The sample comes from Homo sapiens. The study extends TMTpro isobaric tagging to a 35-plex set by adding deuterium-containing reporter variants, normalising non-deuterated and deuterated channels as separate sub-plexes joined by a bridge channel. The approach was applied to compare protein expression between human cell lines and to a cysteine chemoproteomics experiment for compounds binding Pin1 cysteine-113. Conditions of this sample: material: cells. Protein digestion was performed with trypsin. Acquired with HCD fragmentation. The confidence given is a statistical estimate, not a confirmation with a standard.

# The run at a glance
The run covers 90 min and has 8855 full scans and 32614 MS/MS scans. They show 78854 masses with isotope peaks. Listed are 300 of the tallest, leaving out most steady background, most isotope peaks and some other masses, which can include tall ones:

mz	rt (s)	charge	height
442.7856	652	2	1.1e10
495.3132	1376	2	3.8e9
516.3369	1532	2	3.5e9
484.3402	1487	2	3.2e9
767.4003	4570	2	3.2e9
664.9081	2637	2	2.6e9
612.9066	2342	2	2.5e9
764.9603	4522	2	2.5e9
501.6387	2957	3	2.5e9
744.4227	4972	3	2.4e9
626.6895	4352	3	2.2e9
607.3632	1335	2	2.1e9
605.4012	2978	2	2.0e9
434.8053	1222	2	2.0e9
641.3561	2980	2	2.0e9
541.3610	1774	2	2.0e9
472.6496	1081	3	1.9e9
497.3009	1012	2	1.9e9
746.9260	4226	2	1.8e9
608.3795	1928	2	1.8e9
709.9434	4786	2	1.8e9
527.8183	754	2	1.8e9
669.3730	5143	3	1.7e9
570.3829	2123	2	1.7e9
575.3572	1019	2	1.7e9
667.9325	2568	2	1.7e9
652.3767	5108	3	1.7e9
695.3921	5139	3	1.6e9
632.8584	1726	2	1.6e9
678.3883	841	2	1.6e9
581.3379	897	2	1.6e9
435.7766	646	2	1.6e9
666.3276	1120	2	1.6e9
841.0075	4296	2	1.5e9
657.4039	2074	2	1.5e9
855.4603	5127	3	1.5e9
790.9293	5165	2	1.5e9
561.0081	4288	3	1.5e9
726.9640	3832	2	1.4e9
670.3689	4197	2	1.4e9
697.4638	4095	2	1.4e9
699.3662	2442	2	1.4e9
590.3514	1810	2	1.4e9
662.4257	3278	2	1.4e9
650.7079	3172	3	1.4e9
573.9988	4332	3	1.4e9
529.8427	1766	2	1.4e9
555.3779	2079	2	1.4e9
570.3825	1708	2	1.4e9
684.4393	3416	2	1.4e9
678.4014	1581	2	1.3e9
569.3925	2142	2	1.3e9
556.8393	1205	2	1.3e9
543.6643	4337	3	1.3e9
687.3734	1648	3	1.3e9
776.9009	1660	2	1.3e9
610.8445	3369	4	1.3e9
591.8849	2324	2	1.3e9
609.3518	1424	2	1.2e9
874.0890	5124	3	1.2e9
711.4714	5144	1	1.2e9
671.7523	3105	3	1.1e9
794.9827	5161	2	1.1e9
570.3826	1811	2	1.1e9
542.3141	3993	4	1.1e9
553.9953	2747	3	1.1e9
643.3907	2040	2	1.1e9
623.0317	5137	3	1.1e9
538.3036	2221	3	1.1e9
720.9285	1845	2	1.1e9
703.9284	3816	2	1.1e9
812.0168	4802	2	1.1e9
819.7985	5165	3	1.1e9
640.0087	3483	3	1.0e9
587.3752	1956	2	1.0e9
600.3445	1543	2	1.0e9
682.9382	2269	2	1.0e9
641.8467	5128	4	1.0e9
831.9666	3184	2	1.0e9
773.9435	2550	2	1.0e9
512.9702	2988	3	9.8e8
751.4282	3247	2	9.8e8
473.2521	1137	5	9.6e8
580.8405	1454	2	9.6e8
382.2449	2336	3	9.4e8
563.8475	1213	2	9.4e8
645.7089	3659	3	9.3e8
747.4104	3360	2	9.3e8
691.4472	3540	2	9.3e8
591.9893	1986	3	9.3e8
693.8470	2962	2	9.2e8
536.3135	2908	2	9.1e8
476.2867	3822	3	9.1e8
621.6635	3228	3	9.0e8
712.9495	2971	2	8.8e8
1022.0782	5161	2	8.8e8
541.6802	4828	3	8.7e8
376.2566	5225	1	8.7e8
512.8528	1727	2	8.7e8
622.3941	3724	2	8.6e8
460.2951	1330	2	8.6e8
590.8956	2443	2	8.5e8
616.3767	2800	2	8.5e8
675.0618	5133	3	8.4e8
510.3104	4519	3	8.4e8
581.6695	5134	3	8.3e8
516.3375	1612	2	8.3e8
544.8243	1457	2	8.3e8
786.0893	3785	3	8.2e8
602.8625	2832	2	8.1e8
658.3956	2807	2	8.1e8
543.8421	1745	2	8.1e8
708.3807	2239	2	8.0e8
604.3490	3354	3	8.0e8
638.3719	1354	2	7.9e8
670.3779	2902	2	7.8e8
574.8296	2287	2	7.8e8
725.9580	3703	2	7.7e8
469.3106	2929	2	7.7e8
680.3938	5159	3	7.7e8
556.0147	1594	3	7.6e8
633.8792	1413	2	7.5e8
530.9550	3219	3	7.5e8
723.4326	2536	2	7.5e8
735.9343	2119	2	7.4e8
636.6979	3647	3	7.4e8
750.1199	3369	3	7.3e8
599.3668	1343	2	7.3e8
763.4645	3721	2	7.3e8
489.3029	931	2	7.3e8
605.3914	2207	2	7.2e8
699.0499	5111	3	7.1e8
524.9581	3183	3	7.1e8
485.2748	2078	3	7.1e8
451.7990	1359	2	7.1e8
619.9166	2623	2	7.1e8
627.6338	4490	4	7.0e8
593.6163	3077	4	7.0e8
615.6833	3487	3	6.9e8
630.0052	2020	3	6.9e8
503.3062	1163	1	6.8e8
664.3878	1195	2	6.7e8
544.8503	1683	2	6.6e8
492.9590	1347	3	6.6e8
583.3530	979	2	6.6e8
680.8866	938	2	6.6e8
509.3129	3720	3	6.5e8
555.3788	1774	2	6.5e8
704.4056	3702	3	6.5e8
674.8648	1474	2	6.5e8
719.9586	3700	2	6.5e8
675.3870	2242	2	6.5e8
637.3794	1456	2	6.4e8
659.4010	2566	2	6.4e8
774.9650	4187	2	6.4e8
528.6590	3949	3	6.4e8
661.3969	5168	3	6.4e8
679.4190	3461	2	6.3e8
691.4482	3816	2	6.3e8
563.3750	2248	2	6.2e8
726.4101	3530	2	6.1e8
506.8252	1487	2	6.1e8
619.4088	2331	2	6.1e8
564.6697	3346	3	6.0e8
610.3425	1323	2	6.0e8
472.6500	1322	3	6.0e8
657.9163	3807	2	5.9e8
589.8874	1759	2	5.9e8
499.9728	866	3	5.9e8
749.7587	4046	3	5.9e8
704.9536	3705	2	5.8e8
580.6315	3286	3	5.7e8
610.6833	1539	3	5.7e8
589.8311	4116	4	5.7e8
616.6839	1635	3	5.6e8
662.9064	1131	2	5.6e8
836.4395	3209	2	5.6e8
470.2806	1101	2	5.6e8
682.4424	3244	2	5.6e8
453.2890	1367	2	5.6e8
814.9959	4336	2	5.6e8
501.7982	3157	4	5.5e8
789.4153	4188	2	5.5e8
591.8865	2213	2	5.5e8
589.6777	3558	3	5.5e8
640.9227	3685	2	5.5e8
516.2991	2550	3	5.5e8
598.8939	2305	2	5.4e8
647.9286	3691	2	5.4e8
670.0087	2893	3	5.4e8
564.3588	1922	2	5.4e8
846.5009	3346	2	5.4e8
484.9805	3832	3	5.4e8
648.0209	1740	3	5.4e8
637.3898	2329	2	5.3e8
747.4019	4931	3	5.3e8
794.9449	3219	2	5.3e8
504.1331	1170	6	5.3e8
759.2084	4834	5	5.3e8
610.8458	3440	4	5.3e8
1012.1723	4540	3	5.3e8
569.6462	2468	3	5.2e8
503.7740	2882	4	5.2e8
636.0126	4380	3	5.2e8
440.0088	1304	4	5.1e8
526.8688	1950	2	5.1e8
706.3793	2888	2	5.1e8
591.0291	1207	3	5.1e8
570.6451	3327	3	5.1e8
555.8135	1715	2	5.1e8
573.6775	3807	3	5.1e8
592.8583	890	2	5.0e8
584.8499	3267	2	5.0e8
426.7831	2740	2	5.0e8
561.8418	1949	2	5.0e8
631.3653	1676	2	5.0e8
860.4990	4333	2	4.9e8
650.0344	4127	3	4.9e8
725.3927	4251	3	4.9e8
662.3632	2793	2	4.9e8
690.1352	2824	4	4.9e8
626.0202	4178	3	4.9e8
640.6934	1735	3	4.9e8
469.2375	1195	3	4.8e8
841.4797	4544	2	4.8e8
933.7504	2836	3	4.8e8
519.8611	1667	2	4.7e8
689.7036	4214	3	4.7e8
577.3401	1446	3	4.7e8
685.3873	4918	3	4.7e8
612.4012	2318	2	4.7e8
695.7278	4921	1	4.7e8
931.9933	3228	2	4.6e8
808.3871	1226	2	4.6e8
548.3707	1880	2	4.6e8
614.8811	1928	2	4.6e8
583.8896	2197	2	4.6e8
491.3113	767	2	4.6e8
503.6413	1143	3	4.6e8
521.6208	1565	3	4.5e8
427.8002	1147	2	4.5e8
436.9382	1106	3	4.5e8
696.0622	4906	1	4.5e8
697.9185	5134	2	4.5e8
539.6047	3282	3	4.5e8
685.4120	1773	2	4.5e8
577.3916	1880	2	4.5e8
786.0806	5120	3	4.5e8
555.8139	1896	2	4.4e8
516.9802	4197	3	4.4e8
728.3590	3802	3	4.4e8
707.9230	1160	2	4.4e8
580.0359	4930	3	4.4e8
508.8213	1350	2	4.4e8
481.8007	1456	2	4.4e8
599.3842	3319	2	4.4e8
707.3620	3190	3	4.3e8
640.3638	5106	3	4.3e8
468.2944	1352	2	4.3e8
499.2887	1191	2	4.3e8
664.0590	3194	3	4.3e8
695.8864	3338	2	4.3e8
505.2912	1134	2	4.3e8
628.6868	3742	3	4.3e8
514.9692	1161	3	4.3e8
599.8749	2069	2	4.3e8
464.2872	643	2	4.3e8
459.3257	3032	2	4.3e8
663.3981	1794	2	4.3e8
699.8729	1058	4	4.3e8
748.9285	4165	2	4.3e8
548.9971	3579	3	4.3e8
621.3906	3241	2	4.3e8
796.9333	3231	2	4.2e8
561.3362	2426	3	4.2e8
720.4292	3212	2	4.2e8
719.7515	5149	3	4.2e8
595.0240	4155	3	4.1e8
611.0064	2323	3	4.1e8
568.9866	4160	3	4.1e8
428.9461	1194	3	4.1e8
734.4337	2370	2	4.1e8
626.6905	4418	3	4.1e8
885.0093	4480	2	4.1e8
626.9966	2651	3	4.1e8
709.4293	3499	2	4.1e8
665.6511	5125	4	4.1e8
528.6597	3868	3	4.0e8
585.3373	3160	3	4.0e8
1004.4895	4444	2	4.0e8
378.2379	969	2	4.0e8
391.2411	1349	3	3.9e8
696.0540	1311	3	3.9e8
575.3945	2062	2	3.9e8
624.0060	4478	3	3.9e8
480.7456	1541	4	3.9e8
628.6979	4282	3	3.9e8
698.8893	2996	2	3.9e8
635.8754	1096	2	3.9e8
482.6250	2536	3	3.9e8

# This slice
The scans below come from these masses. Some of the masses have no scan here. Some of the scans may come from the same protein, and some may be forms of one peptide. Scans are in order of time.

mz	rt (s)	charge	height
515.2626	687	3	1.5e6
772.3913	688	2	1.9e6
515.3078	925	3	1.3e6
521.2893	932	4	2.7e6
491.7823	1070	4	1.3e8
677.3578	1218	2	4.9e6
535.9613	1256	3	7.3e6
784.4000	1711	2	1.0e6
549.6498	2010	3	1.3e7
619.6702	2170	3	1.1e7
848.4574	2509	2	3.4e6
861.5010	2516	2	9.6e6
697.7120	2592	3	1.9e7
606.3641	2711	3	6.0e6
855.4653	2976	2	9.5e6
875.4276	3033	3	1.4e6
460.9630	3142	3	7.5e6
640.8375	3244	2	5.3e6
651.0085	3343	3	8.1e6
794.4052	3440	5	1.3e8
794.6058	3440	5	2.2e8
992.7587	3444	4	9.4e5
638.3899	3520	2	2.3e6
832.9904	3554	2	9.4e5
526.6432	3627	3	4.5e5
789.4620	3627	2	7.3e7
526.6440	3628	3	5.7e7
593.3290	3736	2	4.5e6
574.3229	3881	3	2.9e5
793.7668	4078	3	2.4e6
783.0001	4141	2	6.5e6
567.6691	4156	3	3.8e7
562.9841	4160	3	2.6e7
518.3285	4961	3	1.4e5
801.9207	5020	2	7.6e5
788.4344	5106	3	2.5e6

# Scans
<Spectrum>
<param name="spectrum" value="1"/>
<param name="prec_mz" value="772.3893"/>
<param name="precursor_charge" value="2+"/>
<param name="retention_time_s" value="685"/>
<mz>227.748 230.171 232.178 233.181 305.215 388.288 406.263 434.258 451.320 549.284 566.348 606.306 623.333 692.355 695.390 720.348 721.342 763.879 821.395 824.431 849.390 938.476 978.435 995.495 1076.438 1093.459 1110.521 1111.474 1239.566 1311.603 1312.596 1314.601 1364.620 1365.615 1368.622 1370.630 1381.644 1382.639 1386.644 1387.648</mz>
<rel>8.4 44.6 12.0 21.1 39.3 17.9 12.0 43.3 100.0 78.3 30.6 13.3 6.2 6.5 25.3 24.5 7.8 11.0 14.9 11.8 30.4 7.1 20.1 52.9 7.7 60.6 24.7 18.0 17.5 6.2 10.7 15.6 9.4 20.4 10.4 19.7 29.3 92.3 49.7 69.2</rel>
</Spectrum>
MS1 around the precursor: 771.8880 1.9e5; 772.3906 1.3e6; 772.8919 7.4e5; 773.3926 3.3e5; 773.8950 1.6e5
Annotation:
- 451.32: y1
- 566.35: y2
- 695.39: y3
- 824.43: y4
- 938.48: y5
- 995.50: y6
- 1110.52: y7
- 434.26: b1
- 549.28: b2
- 606.31: b3
- 720.35: b4
- 849.39: b5
- 978.44: b6
- 1093.46: b7
- 1076.44: b7-NH3
- 406.26: a1
- 692.36: a4
- 821.40: a5
- 763.88: p-NH3^2+
- 305.22: cleaved tag
Best candidate: (tmtpro)-EDGNEEDK(tmtpro) [99%]

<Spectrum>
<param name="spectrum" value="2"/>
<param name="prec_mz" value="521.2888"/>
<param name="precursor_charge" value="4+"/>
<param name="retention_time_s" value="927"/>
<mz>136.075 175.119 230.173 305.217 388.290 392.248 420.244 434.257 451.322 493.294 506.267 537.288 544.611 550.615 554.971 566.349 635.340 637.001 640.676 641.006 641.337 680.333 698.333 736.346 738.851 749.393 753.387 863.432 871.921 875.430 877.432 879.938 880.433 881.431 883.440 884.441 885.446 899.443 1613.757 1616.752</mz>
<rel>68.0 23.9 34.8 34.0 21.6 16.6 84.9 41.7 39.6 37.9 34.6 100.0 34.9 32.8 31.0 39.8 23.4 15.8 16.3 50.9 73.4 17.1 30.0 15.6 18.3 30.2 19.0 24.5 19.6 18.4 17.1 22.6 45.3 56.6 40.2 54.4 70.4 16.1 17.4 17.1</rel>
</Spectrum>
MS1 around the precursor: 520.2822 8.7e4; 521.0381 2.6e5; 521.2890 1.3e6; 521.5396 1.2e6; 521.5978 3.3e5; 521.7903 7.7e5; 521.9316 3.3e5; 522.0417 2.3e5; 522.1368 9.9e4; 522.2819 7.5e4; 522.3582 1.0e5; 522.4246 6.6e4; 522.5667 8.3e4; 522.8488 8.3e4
Annotation:
- 451.32: y1
- 566.35: y2
- 554.97: y8^3+
- 420.24: b1
- 698.33: b3
- 506.27: b7^3+
- 544.61: b8^3+
- 392.25: a1
- 136.08: Y immonium
- 305.22: cleaved tag
Best candidate: (tmtpro)-DYDRDK(tmtpro)DDK(tmtpro) [95%]

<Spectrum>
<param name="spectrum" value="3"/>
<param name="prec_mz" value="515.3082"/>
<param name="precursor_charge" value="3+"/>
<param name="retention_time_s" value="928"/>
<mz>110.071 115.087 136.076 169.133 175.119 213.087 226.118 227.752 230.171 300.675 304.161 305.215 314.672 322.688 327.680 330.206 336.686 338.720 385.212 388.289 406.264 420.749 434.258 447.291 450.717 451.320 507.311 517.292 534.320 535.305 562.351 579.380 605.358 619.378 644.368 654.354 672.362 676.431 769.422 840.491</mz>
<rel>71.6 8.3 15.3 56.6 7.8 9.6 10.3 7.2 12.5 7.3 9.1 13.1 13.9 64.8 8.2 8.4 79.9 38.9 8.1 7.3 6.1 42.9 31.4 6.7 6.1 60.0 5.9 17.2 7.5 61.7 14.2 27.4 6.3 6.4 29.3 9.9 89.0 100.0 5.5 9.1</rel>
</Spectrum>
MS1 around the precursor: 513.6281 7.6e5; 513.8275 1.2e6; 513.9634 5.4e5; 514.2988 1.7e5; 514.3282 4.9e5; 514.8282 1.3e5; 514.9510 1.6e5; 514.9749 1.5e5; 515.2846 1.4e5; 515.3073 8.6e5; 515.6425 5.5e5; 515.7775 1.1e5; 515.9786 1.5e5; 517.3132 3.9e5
Annotation:
- 451.32: y1
- 579.38: y2
- 676.43: y3
- 338.72: y3^2+
- 434.26: b1
- 535.31: b2
- 672.36: b3
- 336.69: b3^2+
- 769.42: b4
- 385.21: b4^2+
- 562.35: y2-NH3
- 330.21: y3-NH3^2+
- 517.29: b2-H2O
- 654.35: b3-H2O
- 327.68: b3-H2O^2+
- 406.26: a1
- 507.31: a2
- 644.37: a3
- 226.12: internal PQ
- 110.07: H immonium
- 305.22: cleaved tag
Best candidate: (tmtpro)-ETHPVPQK(tmtpro) [99%]

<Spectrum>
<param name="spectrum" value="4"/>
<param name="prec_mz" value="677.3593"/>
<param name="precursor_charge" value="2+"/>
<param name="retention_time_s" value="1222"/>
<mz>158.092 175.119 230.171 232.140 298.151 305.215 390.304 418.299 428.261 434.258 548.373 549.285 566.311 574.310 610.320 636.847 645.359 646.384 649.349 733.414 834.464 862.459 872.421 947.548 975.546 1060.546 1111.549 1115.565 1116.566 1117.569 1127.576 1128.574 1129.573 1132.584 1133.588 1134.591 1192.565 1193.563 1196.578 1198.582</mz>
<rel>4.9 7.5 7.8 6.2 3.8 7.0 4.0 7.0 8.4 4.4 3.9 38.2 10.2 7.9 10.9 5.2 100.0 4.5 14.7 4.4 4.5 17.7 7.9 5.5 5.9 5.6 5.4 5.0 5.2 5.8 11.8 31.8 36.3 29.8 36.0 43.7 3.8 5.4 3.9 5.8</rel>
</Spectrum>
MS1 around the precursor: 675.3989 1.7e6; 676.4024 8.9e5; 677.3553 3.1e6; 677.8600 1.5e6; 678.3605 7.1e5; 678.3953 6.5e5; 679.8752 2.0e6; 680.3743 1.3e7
Annotation:
- 175.12: y1
- 232.14: y2
- 418.30: b1
- 646.38: b3
- 733.41: b4
- 862.46: b5
- 975.55: b6
- 158.09: y1-NH3
- 428.26: y4-CH4SO
- 872.42: y8-CH4SO
- 390.30: a1
- 834.46: a5
- 947.55: a6
- 645.36: p-CH4SO^2+
- 305.22: cleaved tag
Best candidate: (tmtpro)-LNNSELM(ox)GR [90%]

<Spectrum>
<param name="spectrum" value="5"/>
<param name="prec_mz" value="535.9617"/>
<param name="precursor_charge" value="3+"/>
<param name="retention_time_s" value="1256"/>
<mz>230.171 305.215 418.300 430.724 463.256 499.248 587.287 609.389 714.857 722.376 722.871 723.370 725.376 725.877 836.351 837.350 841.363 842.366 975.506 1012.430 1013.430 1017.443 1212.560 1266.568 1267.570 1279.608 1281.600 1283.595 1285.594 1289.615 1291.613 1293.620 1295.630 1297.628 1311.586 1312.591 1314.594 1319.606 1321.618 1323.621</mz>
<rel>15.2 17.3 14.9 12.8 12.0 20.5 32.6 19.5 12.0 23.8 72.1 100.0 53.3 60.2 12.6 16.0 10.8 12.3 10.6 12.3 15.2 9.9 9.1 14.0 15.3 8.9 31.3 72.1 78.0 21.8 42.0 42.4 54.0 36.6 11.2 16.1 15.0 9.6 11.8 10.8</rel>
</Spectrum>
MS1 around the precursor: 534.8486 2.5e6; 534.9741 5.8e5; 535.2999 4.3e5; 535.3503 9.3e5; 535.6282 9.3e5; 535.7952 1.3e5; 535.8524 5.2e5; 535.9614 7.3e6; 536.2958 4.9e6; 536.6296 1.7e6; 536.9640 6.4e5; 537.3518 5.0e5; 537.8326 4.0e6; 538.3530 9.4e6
Annotation:
- 609.39: y3
- 430.72: y5^2+
- 418.30: b1
- 305.22: cleaved tag
Best candidate: (tmtpro)-LQAENDASK(tmtpro) plus a sodium ion in place of a proton (+21.982 Da), site not determined [25%]

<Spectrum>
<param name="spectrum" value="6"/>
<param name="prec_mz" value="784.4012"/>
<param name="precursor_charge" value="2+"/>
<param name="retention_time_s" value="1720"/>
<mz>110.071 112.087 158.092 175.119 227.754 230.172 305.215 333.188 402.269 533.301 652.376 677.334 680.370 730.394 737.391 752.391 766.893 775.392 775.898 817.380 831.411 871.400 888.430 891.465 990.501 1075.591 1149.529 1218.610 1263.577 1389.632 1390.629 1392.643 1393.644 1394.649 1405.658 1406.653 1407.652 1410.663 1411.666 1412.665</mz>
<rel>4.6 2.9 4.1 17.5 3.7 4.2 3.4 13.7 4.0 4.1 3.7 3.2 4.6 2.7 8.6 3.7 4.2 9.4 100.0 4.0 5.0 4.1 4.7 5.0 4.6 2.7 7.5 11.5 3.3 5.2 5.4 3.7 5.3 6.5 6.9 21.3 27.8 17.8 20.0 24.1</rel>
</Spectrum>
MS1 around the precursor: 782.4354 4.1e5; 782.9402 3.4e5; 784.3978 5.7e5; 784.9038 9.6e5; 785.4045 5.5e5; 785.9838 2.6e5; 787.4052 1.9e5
Annotation: no ion series assigned
Best candidate: none found

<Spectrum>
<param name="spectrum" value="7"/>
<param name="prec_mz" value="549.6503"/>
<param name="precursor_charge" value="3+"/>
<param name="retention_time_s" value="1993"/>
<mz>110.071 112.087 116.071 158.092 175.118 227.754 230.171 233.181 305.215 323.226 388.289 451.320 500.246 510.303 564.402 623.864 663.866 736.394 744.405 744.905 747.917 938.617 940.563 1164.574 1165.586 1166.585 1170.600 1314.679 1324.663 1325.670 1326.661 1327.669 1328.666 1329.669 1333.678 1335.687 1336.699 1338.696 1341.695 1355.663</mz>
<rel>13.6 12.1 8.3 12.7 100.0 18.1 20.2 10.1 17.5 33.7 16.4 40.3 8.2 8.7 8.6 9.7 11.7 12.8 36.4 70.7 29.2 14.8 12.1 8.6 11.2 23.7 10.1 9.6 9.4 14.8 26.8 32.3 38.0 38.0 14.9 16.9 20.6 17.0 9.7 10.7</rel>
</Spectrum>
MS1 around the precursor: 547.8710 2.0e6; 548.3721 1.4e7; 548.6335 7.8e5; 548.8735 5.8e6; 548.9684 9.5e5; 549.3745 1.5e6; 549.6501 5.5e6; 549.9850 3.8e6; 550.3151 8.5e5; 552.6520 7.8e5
Annotation: no ion series assigned
Best candidate: unassigned

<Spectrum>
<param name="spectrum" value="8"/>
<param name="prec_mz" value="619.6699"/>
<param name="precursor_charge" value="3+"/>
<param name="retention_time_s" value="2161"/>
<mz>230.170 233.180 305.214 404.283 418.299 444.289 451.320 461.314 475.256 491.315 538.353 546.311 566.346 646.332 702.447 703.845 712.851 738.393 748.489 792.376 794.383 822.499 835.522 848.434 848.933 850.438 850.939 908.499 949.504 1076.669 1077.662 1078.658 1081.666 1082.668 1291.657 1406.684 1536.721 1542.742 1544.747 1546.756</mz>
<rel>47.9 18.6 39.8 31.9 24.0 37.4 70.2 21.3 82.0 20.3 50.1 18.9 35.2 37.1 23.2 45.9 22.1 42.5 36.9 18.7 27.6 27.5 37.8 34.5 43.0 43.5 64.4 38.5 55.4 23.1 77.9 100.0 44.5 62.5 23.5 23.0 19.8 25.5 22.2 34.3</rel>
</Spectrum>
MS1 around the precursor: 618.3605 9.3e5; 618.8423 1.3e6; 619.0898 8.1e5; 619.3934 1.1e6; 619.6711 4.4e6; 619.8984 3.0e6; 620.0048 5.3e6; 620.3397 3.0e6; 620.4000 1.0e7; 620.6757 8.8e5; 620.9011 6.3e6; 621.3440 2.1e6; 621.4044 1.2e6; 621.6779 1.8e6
Annotation:
- 451.32: y1
- 566.35: y2
- 738.39: y4
- 908.50: y6
- 461.31: b1
- 949.50: b5
- 475.26: b5^2+
- 1291.66: b9
- 646.33: b9^2+
- 1406.68: b10
- 703.85: b10^2+
- 305.21: cleaved tag
Best candidate: (tmtpro)-RPFEDGLGDDK(tmtpro) [99%]

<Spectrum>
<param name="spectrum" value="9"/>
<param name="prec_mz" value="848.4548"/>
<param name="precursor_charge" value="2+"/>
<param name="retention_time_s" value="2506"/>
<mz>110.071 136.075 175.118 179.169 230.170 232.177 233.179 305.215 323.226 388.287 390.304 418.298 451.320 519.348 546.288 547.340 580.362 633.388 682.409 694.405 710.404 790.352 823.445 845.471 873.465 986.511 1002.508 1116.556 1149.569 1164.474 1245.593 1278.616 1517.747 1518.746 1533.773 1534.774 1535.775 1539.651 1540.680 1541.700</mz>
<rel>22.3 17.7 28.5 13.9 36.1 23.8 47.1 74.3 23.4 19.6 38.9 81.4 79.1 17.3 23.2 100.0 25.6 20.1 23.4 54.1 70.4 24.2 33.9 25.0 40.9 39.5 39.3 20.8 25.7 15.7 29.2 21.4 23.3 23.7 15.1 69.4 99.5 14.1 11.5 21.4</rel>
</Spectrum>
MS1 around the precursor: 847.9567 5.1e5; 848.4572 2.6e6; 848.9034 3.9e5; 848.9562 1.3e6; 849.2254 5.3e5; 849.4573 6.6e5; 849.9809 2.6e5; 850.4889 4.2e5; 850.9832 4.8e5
Annotation:
- 451.32: y1
- 580.36: y2
- 694.41: y3
- 823.45: y4
- 986.51: y5
- 1149.57: y6
- 1278.62: y7
- 418.30: b1
- 547.34: b2
- 710.40: b3
- 873.47: b4
- 1002.51: b5
- 1116.56: b6
- 1245.59: b7
- 390.30: a1
- 519.35: a2
- 682.41: a3
- 845.47: a4
- 136.08: Y immonium
- 305.22: cleaved tag
Best candidate: (tmtpro)-LEYYENEK(tmtpro) [99%]

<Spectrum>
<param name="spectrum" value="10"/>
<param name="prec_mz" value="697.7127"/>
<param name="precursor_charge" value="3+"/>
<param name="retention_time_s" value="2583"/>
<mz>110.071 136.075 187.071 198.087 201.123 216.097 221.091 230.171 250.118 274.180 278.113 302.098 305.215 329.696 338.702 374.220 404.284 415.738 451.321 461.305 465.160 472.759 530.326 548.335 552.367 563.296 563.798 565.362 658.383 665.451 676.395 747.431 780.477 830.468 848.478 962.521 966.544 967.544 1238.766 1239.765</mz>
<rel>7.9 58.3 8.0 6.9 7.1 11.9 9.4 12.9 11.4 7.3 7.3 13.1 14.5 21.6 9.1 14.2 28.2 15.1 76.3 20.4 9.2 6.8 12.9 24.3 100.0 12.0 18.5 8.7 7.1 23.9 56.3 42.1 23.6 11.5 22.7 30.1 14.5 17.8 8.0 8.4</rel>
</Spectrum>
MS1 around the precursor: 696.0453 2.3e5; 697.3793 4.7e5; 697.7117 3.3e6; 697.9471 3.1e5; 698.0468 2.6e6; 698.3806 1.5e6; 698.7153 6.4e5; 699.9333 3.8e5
Annotation:
- 451.32: y1
- 552.37: y2
- 665.45: y3
- 780.48: y4
- 966.54: y6
- 404.28: b1
- 461.31: b2
- 548.34: b3
- 676.40: b4
- 747.43: b5
- 848.48: b6
- 962.52: b7
- 530.33: b3-H2O
- 658.38: b4-H2O
- 830.47: b6-H2O
- 187.07: internal GE
- 198.09: internal SQ-H2O
- 216.10: internal SQ
- 221.09: internal YG
- 250.12: internal NY-CO
- 278.11: internal NY
- 302.10: internal GED
- 465.16: internal YGED
- 136.08: Y immonium
- 305.22: cleaved tag
Best candidate: (tmtpro)-VGSQATNYGEDLTK(tmtpro) [99%]

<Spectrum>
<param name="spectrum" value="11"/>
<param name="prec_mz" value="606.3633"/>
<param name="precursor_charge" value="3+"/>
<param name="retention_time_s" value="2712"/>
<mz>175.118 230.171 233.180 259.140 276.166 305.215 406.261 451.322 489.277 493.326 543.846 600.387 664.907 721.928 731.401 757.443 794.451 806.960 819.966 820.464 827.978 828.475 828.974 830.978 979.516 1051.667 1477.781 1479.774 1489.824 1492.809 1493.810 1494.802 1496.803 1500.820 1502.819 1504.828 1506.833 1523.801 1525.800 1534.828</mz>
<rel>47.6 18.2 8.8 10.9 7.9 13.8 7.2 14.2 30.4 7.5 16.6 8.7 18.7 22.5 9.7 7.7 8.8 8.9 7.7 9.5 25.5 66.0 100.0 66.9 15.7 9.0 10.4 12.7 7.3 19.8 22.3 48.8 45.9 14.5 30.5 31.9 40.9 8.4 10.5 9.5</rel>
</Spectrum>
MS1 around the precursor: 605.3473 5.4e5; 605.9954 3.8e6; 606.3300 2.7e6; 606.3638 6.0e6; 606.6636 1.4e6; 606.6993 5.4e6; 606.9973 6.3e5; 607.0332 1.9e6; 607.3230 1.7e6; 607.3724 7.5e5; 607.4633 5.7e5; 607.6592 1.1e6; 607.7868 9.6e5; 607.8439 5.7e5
Annotation:
- 175.12: y1
- 276.17: y2
- 489.28: y4
- 731.40: y6
- 979.52: y8
- 406.26: b1
- 493.33: b3^2+
- 543.85: b4^2+
- 600.39: b5^2+
- 664.91: b6^2+
- 721.93: b7^2+
- 259.14: y2-NH3
- 305.22: cleaved tag
Best candidate: (tmtpro)-TK(tmtpro)FTIENVTR [99%]

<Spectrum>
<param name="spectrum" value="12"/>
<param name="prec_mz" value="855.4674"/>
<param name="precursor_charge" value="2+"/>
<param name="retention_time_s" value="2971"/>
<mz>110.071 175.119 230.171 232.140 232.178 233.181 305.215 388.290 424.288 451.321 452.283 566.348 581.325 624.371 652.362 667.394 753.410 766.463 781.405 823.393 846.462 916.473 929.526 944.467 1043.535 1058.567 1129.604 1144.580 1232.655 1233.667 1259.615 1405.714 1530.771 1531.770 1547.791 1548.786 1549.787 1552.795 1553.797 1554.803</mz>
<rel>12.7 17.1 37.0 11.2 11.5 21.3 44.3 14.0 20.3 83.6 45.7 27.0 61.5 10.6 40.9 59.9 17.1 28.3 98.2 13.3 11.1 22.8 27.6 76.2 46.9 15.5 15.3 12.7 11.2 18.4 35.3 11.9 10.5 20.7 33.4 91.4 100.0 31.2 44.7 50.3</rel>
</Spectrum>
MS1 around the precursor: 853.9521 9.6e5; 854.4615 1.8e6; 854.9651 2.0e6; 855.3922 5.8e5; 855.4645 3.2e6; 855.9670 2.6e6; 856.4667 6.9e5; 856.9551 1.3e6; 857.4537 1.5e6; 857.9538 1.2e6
Annotation:
- 451.32: y1
- 566.35: y2
- 667.39: y3
- 766.46: y4
- 929.53: y5
- 1058.57: y6
- 1129.60: y7
- 452.28: b1
- 581.33: b2
- 652.36: b3
- 781.41: b4
- 944.47: b5
- 1043.54: b6
- 1144.58: b7
- 1259.62: b8
- 424.29: a1
- 624.37: a3
- 753.41: a4
- 916.47: a5
- 846.46: p-H2O^2+
- 305.22: cleaved tag
Best candidate: (tmtpro)-FEAEYVTDK(tmtpro) [99%]

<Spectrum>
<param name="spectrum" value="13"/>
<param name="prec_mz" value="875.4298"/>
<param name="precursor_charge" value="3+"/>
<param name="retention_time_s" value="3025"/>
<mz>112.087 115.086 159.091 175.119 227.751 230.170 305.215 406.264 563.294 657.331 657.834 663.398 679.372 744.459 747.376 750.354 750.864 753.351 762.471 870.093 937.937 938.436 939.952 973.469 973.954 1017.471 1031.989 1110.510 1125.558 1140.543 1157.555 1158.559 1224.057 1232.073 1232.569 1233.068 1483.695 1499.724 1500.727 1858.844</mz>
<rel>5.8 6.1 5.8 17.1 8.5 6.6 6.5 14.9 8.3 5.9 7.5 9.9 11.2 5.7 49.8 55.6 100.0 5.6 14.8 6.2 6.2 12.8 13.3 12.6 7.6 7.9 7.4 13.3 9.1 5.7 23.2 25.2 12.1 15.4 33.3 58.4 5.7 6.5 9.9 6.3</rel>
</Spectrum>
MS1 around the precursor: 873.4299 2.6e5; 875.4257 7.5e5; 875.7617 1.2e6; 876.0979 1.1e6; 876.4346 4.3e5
Annotation:
- 175.12: y1
- 563.29: y5
- 747.38: y7
- 973.47: y9
- 1157.56: y11
- 657.33: y12^2+
- 1499.72: y14
- 750.35: y14^2+
- 937.94: y17^2+
- 406.26: b1
- 679.37: b3
- 1125.56: b7
- 1140.54: y11-NH3
- 112.09: R-NH3 immonium
- 159.09: W immonium
- 305.22: cleaved tag
- 657.83: y12^2+ isotope
- 938.44: y17^2+ isotope
- 1158.56: y11 isotope
- 1500.73: y14 isotope
Best candidate: (tmtpro)-TWSAPYDGERPSPEPSPFGSR [99%]

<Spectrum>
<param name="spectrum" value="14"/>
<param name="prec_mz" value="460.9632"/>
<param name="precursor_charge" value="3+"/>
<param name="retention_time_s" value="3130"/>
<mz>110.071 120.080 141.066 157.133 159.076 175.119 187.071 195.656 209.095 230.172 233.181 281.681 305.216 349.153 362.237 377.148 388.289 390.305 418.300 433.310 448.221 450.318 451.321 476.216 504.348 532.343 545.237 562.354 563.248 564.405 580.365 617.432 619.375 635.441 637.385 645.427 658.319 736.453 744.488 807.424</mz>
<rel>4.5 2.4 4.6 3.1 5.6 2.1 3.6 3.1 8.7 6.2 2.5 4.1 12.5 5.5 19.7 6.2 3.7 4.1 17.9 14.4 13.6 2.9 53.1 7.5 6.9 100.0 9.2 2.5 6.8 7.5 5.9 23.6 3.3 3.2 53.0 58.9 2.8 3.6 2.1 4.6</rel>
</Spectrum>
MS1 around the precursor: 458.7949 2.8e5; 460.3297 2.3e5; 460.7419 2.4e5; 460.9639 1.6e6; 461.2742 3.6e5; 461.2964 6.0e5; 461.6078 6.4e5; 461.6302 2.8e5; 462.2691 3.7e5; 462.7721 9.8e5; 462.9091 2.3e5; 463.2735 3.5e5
Annotation:
- 451.32: y1
- 580.37: y2
- 637.39: y3
- 736.45: y4
- 418.30: b1
- 532.34: b2
- 645.43: b3
- 433.31: y1-H2O
- 562.35: y2-H2O
- 281.68: y2-H2O^2+
- 619.38: y3-H2O
- 390.31: a1
- 504.35: a2
- 617.43: a3
- 159.08: internal GE-CO
- 187.07: internal GE
- 305.22: cleaved tag
Best candidate: (tmtpro)-LNLVGEK(tmtpro) [99%]

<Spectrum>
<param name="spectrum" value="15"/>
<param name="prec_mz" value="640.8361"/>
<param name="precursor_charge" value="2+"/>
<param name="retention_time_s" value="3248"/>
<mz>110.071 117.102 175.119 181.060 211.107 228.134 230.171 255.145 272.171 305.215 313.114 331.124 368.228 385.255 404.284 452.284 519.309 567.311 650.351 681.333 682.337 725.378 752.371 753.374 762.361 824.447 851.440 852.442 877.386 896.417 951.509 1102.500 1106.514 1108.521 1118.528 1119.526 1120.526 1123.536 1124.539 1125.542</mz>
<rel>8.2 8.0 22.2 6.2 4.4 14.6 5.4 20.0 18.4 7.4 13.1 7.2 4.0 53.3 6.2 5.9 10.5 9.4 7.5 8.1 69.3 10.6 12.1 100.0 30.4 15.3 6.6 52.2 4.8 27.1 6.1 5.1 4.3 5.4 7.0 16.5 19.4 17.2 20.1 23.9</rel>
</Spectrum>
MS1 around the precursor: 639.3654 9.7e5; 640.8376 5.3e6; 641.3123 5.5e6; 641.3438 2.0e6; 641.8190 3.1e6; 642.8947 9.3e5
Annotation:
- 175.12: y1
- 272.17: y2
- 385.26: y3
- 762.36: y6
- 877.39: y7
- 404.28: b1
- 519.31: b2
- 650.35: b3
- 896.42: b5
- 255.15: y2-NH3
- 368.23: y3-NH3
- 305.22: cleaved tag
Best candidate: (tmtpro)-VDMMDLPR [99%]

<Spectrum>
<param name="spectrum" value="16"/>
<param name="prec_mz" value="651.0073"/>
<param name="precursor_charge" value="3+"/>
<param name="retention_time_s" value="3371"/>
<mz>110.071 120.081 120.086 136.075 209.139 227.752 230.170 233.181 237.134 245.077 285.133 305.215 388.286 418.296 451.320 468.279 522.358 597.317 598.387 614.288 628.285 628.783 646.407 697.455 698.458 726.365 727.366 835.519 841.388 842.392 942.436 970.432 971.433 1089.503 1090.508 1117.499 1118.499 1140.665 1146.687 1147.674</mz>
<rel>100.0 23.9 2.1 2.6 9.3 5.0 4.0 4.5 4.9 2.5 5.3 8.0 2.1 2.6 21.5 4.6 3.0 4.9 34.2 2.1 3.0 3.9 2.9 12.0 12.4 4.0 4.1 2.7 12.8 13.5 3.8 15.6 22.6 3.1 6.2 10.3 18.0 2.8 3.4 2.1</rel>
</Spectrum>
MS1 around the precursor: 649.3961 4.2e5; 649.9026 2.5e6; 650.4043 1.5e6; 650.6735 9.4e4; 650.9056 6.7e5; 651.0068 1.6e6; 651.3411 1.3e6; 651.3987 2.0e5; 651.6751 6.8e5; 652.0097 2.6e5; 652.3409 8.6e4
Annotation:
- 451.32: y1
- 598.39: y2
- 697.46: y3
- 468.28: b1
- 597.32: b2
- 726.37: b3
- 841.39: b4
- 970.43: b5
- 1117.50: b6
- 942.44: a5
- 1089.50: a6
- 209.14: internal HV-CO
- 237.13: internal HV
- 245.08: internal ED
- 285.13: internal FH
- 110.07: H immonium
- 120.08: F immonium
- 136.08: Y immonium
- 305.22: cleaved tag
- 842.39: b4 isotope
Best candidate: (tmtpro)-YEEDEFHVFK(tmtpro) [99%]

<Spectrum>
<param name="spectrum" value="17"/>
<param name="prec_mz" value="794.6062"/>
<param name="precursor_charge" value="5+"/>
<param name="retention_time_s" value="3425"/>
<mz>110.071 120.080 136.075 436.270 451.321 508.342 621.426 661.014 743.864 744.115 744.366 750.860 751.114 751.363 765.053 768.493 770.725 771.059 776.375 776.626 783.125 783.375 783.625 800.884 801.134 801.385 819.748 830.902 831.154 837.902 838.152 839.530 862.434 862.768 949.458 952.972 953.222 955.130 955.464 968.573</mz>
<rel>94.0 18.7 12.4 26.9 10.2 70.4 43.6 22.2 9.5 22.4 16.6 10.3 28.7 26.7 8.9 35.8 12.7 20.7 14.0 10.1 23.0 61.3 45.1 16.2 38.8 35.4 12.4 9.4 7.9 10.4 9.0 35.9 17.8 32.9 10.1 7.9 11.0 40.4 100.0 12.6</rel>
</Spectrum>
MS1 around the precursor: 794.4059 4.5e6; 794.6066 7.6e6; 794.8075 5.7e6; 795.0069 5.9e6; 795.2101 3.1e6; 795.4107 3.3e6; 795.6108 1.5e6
Annotation:
- 451.32: y1
- 508.34: y2
- 621.43: y3
- 768.49: y4
- 839.53: y5
- 968.57: y6
- 436.27: b5^2+
- 661.01: b15^3+
- 770.73: b18^3+
- 819.75: b19^3+
- 862.43: b20^3+
- 955.13: b22^3+
- 110.07: H immonium
- 120.08: F immonium
- 136.08: Y immonium
- 771.06: b18^3+ isotope
- 862.77: b20^3+ isotope
- 955.46: b22^3+ isotope
Best candidate: (tmtpro)-VVRPDSELGERPPEDNQSFQYDHEAFLGK(tmtpro) at M+1 [75%] or (tmtpro)-VVRPDSELGERPPEDN(deam)QSFQYDHEAFLGK(tmtpro) [5%]

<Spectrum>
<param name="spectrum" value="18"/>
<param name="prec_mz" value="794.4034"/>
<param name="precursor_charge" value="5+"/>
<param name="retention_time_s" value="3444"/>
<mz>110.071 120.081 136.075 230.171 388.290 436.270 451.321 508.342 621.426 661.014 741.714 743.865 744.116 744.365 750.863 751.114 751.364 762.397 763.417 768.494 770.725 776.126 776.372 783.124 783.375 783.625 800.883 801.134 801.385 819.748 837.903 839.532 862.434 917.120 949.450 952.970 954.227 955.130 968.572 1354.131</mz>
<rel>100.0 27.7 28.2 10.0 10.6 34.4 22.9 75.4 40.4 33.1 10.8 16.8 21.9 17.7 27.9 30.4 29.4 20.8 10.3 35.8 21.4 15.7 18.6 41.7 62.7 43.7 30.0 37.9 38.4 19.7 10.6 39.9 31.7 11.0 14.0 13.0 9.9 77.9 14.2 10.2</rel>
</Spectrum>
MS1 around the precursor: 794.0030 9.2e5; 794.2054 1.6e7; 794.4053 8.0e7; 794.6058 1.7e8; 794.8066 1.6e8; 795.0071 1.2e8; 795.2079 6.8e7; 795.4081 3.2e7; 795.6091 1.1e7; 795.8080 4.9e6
Annotation:
- 451.32: y1
- 508.34: y2
- 621.43: y3
- 768.49: y4
- 839.53: y5
- 968.57: y6
- 436.27: b5^2+
- 661.01: b15^3+
- 741.71: b17^3+
- 770.73: b18^3+
- 819.75: b19^3+
- 862.43: b20^3+
- 955.13: b22^3+
- 763.42: b11-NH3^2+
- 110.07: H immonium
- 120.08: F immonium
- 136.08: Y immonium
Best candidate: (tmtpro)-VVRPDSELGERPPEDNQSFQYDHEAFLGK(tmtpro) [90%]

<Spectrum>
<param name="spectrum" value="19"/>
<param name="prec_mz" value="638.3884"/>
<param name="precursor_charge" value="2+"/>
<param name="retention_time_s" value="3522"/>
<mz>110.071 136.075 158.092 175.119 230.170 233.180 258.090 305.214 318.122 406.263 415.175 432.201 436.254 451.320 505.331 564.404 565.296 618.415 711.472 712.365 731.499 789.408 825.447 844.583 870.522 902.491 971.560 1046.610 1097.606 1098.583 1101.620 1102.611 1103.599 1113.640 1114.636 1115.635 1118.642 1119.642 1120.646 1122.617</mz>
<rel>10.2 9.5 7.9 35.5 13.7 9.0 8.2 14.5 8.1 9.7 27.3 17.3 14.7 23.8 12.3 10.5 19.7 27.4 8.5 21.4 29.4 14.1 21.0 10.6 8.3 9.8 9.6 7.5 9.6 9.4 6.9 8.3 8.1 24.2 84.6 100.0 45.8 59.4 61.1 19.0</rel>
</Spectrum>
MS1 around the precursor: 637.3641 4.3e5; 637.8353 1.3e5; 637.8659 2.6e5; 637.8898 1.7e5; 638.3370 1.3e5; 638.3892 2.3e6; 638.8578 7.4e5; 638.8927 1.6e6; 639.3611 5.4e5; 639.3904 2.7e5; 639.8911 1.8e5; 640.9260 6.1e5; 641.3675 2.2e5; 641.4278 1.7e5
Annotation:
- 175.12: y1
- 432.20: y3
- 870.52: y7
- 406.26: b1
- 505.33: b2
- 618.42: b3
- 731.50: b4
- 844.58: b5
- 158.09: y1-NH3
- 318.12: y2-NH3
- 415.18: y3-NH3
- 305.21: cleaved tag
Best candidate: (tmtpro)-TVLLLPC(cam)R [90%]
Likely co-fragmented peptide: (tmtpro)-FSSYLLSR (2+), giving b4 789.41, y7 825.45, b5 902.49, b7 1102.61

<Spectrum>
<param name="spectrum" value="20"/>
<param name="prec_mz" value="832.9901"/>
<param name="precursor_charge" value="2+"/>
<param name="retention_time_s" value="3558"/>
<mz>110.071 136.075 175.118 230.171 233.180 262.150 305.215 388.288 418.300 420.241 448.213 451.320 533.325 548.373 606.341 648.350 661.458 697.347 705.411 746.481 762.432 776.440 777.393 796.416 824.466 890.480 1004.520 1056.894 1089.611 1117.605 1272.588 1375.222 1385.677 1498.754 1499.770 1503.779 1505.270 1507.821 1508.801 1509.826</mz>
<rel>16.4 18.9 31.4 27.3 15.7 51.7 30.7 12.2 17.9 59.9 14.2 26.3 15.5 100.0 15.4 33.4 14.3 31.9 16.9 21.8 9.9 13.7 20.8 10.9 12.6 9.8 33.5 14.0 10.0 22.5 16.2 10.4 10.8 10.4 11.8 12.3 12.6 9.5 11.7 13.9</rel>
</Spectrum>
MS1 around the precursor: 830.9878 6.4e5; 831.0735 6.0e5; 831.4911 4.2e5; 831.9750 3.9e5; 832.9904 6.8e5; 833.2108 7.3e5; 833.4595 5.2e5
Annotation:
- 451.32: y1
- 548.37: y2
- 661.46: y3
- 420.24: b1
- 533.33: b2
- 648.35: b3
- 777.39: b4
- 890.48: b5
- 1004.52: b6
- 1117.61: b7
- 1089.61: a7
- 305.22: cleaved tag
Best candidate: (tmtpro)-DIN(deam)ELNLPK(tmtpro) [99%]

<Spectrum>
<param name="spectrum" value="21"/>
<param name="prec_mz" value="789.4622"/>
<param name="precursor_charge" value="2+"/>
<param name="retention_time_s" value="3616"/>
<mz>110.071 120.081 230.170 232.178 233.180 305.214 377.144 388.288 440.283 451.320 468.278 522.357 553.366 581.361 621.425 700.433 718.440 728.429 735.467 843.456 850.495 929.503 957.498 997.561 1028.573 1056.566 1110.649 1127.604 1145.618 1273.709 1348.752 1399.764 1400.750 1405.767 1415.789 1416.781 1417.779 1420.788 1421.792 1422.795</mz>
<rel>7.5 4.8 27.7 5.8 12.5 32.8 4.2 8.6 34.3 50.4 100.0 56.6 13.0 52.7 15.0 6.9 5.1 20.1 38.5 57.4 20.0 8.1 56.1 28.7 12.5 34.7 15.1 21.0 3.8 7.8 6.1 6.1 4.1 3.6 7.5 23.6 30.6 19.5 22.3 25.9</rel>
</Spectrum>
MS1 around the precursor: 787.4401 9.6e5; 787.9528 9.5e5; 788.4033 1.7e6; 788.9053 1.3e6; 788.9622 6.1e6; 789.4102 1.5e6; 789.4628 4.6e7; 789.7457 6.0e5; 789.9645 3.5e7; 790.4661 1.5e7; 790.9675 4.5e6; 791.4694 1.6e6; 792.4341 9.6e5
Annotation:
- 451.32: y1
- 522.36: y2
- 621.43: y3
- 735.47: y4
- 850.50: y5
- 997.56: y6
- 1110.65: y7
- 468.28: b1
- 581.36: b2
- 728.43: b3
- 843.46: b4
- 957.50: b5
- 1056.57: b6
- 1127.60: b7
- 718.44: y4-NH3
- 440.28: a1
- 553.37: a2
- 700.43: a3
- 929.50: a5
- 1028.57: a6
- 377.14: internal FDN
- 120.08: F immonium
- 305.21: cleaved tag
Best candidate: (tmtpro)-YIFDNVAK(tmtpro) [99%]

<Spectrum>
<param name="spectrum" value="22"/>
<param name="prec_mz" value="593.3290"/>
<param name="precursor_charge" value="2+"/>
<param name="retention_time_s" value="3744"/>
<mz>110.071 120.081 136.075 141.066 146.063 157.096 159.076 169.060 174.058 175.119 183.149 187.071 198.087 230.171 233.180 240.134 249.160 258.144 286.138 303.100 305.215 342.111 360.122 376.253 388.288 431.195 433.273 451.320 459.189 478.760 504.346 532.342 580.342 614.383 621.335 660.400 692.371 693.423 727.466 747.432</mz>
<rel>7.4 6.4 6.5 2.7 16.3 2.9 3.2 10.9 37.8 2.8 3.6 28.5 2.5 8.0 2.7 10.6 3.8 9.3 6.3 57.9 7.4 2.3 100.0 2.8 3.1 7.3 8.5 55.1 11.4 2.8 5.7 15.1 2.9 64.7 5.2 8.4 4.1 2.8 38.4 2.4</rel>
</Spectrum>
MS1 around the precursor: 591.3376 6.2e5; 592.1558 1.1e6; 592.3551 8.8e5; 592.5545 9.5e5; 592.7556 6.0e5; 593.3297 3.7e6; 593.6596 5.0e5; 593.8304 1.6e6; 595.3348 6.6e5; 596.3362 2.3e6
Annotation:
- 451.32: y1
- 614.38: y2
- 727.47: y3
- 174.06: b1
- 303.10: b2
- 360.12: b3
- 459.19: b4
- 342.11: b3-H2O
- 146.06: a1
- 431.20: a4
- 157.10: internal GV
- 159.08: internal EG-CO
- 169.06: internal EG-H2O
- 187.07: internal EG
- 286.14: internal EGV
- 136.08: Y immonium
- 305.22: cleaved tag
Best candidate: (ac)-MEGVLYK(tmtpro) [99%]

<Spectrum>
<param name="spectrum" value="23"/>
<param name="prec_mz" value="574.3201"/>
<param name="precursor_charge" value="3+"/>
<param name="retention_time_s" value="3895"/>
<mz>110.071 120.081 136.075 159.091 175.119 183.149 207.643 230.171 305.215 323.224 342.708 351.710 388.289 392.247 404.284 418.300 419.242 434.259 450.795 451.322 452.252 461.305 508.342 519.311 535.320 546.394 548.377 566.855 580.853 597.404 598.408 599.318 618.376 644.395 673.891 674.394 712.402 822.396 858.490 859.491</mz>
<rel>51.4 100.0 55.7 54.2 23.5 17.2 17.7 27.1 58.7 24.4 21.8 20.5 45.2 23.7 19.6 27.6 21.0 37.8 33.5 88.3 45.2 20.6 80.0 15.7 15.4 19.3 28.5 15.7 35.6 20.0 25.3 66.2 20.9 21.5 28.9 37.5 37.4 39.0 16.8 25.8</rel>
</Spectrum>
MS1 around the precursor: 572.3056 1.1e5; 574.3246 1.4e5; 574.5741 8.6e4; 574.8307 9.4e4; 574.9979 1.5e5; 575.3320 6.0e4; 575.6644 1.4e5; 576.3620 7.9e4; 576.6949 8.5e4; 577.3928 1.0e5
Annotation:
- 451.32: y1
- 508.34: y2
- 452.25: b1
- 599.32: b2
- 712.40: b3
- 535.32: b2-CH4SO
- 120.08: F immonium
- 305.22: cleaved tag
Best candidate: (tmtpro)-M(ox)FILSDGEGK(tmtpro) [98%]

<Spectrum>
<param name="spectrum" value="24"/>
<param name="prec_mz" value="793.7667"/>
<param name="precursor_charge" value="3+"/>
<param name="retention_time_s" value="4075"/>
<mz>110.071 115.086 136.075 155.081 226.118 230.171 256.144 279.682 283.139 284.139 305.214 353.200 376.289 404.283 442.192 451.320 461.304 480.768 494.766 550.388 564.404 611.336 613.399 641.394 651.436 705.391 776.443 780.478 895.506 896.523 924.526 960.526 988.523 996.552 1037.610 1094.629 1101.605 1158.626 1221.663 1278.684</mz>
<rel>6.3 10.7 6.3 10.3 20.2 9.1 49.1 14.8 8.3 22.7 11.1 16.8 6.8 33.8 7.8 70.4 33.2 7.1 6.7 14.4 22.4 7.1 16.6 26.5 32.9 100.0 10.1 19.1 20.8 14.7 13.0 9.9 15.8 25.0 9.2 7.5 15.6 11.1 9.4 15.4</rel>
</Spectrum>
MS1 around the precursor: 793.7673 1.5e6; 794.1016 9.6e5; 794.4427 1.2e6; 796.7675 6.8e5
Annotation:
- 451.32: y1
- 564.40: y2
- 651.44: y3
- 780.48: y4
- 895.51: y5
- 996.55: y6
- 1221.66: y8
- 611.34: y8^2+
- 1278.68: y9
- 404.28: b1
- 461.30: b2
- 705.39: b4
- 988.52: b6
- 1101.61: b7
- 1158.63: b8
- 641.39: b4-CH4SO
- 924.53: b6-CH4SO
- 1037.61: b7-CH4SO
- 1094.63: b8-CH4SO
- 376.29: a1
- 960.53: a6
- 155.08: internal GP
- 226.12: internal PQ
- 256.14: internal PW-CO
- 283.14: internal GPQ
- 284.14: internal PW
- 442.19: internal PQTD
- 305.21: cleaved tag
Best candidate: (tmtpro)-VGPM(ox)PWLGPQTDESIK(tmtpro) [99%]

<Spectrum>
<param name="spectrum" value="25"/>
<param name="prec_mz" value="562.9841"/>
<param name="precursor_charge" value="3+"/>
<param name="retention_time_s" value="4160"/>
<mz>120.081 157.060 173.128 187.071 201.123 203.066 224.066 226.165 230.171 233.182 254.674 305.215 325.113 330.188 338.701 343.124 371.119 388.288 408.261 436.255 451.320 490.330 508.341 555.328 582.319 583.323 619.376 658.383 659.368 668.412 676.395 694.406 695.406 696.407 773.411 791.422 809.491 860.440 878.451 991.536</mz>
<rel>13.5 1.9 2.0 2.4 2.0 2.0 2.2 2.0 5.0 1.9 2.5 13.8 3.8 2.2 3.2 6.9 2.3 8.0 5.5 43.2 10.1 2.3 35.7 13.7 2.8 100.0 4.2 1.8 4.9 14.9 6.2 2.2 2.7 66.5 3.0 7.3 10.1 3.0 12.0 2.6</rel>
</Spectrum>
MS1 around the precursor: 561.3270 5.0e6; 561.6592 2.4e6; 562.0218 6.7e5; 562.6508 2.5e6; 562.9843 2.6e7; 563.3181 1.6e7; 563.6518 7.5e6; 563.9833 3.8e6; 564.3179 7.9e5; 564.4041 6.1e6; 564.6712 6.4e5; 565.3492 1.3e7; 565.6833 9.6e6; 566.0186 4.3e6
Annotation:
- 451.32: y1
- 226.17: y1^2+
- 508.34: y2
- 254.67: y2^2+
- 619.38: y3
- 676.40: y4
- 338.70: y4^2+
- 791.42: y5
- 878.45: y6
- 991.54: y7
- 436.26: b1
- 583.32: b2
- 696.41: b3
- 809.49: b4
- 490.33: y2-H2O
- 658.38: y4-H2O
- 659.37: y4-NH3
- 330.19: y4-NH3^2+
- 773.41: y5-H2O
- 860.44: y6-H2O
- 408.26: a1
- 555.33: a2
- 668.41: a3
- 173.13: internal LS-CO
- 201.12: internal LS
- 203.07: internal SD
- 371.12: internal SDGE(-h2o)
- 120.08: F immonium
- 305.22: cleaved tag
Best candidate: (tmtpro)-MFILSDGE(-h2o)GK(tmtpro) [85%]

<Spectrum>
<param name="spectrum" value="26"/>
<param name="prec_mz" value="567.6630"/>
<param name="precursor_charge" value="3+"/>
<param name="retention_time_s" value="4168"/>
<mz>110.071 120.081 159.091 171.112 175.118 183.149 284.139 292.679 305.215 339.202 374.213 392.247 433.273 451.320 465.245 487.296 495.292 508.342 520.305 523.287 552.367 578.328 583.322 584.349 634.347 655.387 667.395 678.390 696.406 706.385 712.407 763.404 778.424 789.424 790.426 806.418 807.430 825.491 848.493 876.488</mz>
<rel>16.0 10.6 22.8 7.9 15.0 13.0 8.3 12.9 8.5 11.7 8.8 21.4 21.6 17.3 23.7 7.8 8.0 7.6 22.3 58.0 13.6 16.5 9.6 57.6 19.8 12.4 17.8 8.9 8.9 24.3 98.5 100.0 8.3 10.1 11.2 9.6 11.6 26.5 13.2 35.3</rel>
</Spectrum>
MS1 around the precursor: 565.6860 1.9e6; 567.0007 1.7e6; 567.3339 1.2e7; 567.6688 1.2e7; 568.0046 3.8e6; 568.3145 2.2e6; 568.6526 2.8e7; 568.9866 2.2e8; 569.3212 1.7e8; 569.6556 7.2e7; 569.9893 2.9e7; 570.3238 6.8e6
Annotation:
- 175.12: y1
- 374.21: y3
- 487.30: y4
- 584.35: y5
- 292.68: y5^2+
- 655.39: y6
- 712.41: y7
- 825.49: y8
- 433.27: b1
- 520.31: b2
- 706.39: b3
- 763.40: b4
- 876.49: b5
- 678.39: a3
- 848.49: a5
- 171.11: internal GL
- 339.20: internal PIQ
- 159.09: W immonium
- 305.22: cleaved tag
Best candidate: (tmtpro)-QSWGLLGAPIQAR [99%]

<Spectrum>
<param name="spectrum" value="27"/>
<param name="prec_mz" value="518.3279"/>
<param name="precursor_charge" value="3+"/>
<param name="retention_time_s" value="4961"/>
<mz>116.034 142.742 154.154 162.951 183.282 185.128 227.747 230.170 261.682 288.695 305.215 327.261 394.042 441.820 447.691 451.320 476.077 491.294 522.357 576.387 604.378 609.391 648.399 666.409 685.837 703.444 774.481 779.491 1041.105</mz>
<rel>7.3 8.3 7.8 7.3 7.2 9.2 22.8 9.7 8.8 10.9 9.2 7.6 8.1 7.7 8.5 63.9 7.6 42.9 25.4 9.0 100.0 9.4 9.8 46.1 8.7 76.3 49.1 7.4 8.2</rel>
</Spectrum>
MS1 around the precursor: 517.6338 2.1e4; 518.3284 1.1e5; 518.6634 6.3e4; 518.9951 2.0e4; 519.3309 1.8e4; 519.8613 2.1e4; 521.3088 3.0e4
Annotation:
- 451.32: y1
- 522.36: y2
- 261.68: y2^2+
- 609.39: y3
- 666.41: y4
- 779.49: y5
- 491.29: b1
- 604.38: b2
- 703.44: b3
- 774.48: b4
- 648.40: y4-H2O
- 576.39: a2
- 185.13: internal AL
- 305.22: cleaved tag
Best candidate: (tmtpro)-WLVALGSAK(tmtpro) [99%]

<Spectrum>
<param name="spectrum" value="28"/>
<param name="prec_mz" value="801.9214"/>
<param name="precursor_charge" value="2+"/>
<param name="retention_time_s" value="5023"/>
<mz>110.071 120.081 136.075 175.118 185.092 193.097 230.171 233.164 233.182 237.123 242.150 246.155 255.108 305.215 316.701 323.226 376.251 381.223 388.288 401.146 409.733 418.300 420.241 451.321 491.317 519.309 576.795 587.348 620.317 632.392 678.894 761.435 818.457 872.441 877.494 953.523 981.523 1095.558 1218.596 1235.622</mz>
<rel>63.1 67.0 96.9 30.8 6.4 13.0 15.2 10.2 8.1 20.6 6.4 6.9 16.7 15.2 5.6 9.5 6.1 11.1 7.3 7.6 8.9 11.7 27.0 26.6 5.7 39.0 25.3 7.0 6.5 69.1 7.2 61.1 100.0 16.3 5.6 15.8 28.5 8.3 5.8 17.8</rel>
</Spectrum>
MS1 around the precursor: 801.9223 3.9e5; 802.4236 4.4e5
Annotation:
- 237.12: y2
- 420.24: b1
- 519.31: b2
- 632.39: b3
- 761.44: b4
- 818.46: b5
- 981.52: b6
- 1095.56: b7
- 1235.62: b9-H2O
- 491.32: a2
- 953.52: a6
- 120.08: F immonium
- 136.08: Y immonium
- 305.22: cleaved tag
Best candidate: (tmtpro)-DVLEGYNGTIFA [99%]

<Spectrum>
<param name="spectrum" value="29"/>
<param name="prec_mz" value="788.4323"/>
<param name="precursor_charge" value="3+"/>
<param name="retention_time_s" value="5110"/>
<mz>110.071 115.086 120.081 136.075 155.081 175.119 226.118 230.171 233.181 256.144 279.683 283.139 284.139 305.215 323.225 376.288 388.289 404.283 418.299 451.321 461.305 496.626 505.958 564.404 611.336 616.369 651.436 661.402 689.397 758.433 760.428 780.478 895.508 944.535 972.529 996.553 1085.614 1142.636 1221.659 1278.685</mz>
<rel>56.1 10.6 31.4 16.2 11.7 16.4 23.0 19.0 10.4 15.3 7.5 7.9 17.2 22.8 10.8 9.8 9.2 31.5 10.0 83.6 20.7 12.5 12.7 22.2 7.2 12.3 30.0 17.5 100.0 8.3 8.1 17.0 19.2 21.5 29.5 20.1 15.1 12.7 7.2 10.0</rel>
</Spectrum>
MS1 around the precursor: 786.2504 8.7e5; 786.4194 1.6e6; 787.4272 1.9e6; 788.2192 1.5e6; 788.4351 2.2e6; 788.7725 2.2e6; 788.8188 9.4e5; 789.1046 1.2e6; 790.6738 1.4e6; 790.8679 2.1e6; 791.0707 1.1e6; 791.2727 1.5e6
Against scan 24, the neutral mass is about 16.00 Da lighter. Shared peaks include scan 24's y2, y3, y4, y5, y6, y8, y8^2+ and y9. Shifted by that mass: scan 24's b4 to 689.40, b6 to 972.53, b7 to 1085.61, b8 to 1142.64.
Annotation:
- 451.32: y1
- 564.40: y2
- 651.44: y3
- 780.48: y4
- 895.51: y5
- 996.55: y6
- 1221.66: y8
- 611.34: y8^2+
- 1278.69: y9
- 404.28: b1
- 461.31: b2
- 689.40: b4
- 972.53: b6
- 1085.61: b7
- 1142.64: b8
- 376.29: a1
- 661.40: a4
- 944.54: a6
- 155.08: internal GP
- 226.12: internal PQ
- 256.14: internal PW-CO
- 283.14: internal GPQ
- 284.14: internal PW
- 305.22: cleaved tag
Best candidate: (tmtpro)-VGPMPWLGPQTDESIK(tmtpro) [99%]

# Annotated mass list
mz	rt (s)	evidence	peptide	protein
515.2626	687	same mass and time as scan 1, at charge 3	(tmtpro)-EDGNEEDK(tmtpro)	YBX1
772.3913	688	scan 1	(tmtpro)-EDGNEEDK(tmtpro)	YBX1
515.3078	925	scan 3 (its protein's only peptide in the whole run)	(tmtpro)-ETHPVPQK(tmtpro)	CBX2 (rests on one peptide)
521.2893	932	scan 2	(tmtpro)-DYDRDK(tmtpro)DDK(tmtpro)	RCN1
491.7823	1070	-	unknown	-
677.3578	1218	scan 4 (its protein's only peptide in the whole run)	(tmtpro)-LNNSELM(ox)GR	RBM34 (rests on one peptide)
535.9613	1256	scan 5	(tmtpro)-LQAENDASK(tmtpro) and a sodium ion in place of a proton (+21.982 Da), position not fixed by the fragments (only a guess)	KIF5B, if the peptide is right
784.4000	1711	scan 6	unknown	-
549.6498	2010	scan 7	unknown	-
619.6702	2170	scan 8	(tmtpro)-RPFEDGLGDDK(tmtpro)	STRBP
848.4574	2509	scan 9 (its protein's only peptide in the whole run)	(tmtpro)-LEYYENEK(tmtpro)	IRS1 (rests on one peptide)
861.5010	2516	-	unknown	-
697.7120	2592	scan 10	(tmtpro)-VGSQATNYGEDLTK(tmtpro)	RCN1
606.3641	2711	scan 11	(tmtpro)-TK(tmtpro)FTIENVTR	PNO1
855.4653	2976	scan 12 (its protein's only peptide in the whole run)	(tmtpro)-FEAEYVTDK(tmtpro)	MOSPD2 (rests on one peptide)
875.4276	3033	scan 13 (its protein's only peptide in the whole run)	(tmtpro)-TWSAPYDGERPSPEPSPFGSR	FHIP1B (rests on one peptide)
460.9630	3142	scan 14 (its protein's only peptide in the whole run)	(tmtpro)-LNLVGEK(tmtpro)	TMA16 (rests on one peptide)
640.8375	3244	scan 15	(tmtpro)-VDMMDLPR	RPA3
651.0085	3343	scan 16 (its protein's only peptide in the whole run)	(tmtpro)-YEEDEFHVFK(tmtpro)	TESMIN (rests on one peptide)
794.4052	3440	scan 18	(tmtpro)-VVRPDSELGERPPEDNQSFQYDHEAFLGK(tmtpro)	RCN1
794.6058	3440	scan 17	(tmtpro)-VVRPDSELGERPPEDNQSFQYDHEAFLGK(tmtpro) at M+1 (modification uncertain)	RCN1
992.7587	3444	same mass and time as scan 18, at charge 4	(tmtpro)-VVRPDSELGERPPEDNQSFQYDHEAFLGK(tmtpro)	RCN1
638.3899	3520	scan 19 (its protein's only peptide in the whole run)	(tmtpro)-TVLLLPC(cam)R	RNF26 (rests on one peptide)
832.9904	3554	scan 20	(tmtpro)-DIN(deam)ELNLPK(tmtpro)	UBE2M
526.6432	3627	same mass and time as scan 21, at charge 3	(tmtpro)-YIFDNVAK(tmtpro)	RCN1
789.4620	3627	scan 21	(tmtpro)-YIFDNVAK(tmtpro)	RCN1
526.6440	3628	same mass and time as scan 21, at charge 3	(tmtpro)-YIFDNVAK(tmtpro)	RCN1
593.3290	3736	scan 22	(ac)-MEGVLYK(tmtpro)	PLEKHA8 (or a close relative)
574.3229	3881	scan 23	(tmtpro)-M(ox)FILSDGEGK(tmtpro)	RPA3
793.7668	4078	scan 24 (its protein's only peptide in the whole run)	(tmtpro)-VGPM(ox)PWLGPQTDESIK(tmtpro)	FECH (rests on one peptide)
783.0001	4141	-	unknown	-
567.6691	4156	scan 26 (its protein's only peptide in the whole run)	(tmtpro)-QSWGLLGAPIQAR	CCDC22 (rests on one peptide)
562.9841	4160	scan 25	(tmtpro)-MFILSDGE(-h2o)GK(tmtpro)	RPA3
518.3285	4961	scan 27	(tmtpro)-WLVALGSAK(tmtpro)	PLEKHA8
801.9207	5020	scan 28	(tmtpro)-DVLEGYNGTIFA	KIF5B (or a close relative)
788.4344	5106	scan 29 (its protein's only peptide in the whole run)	(tmtpro)-VGPMPWLGPQTDESIK(tmtpro)	FECH (rests on one peptide)

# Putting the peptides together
- Scans 2, 10, 17, 18 and 21: 4 peptides of Reticulocalbin-1 (RCN1, Q15293). These scans cover residues 38-66, 115-122, 126-134 and 313-326 of its 331 residues.
- Scans 15, 23 and 25: 2 peptides of Replication protein A 14 kDa subunit (RPA3, P35244). These scans cover residues 2-9 and 40-49 of its 121 residues.
- Scans 22 and 27: 2 peptides of Pleckstrin homology domain-containing family A member 8 (PLEKHA8, Q96JA3). These scans cover residues 1-7 and 84-92 of its 519 residues. 1 of the peptides could also come from a close relative.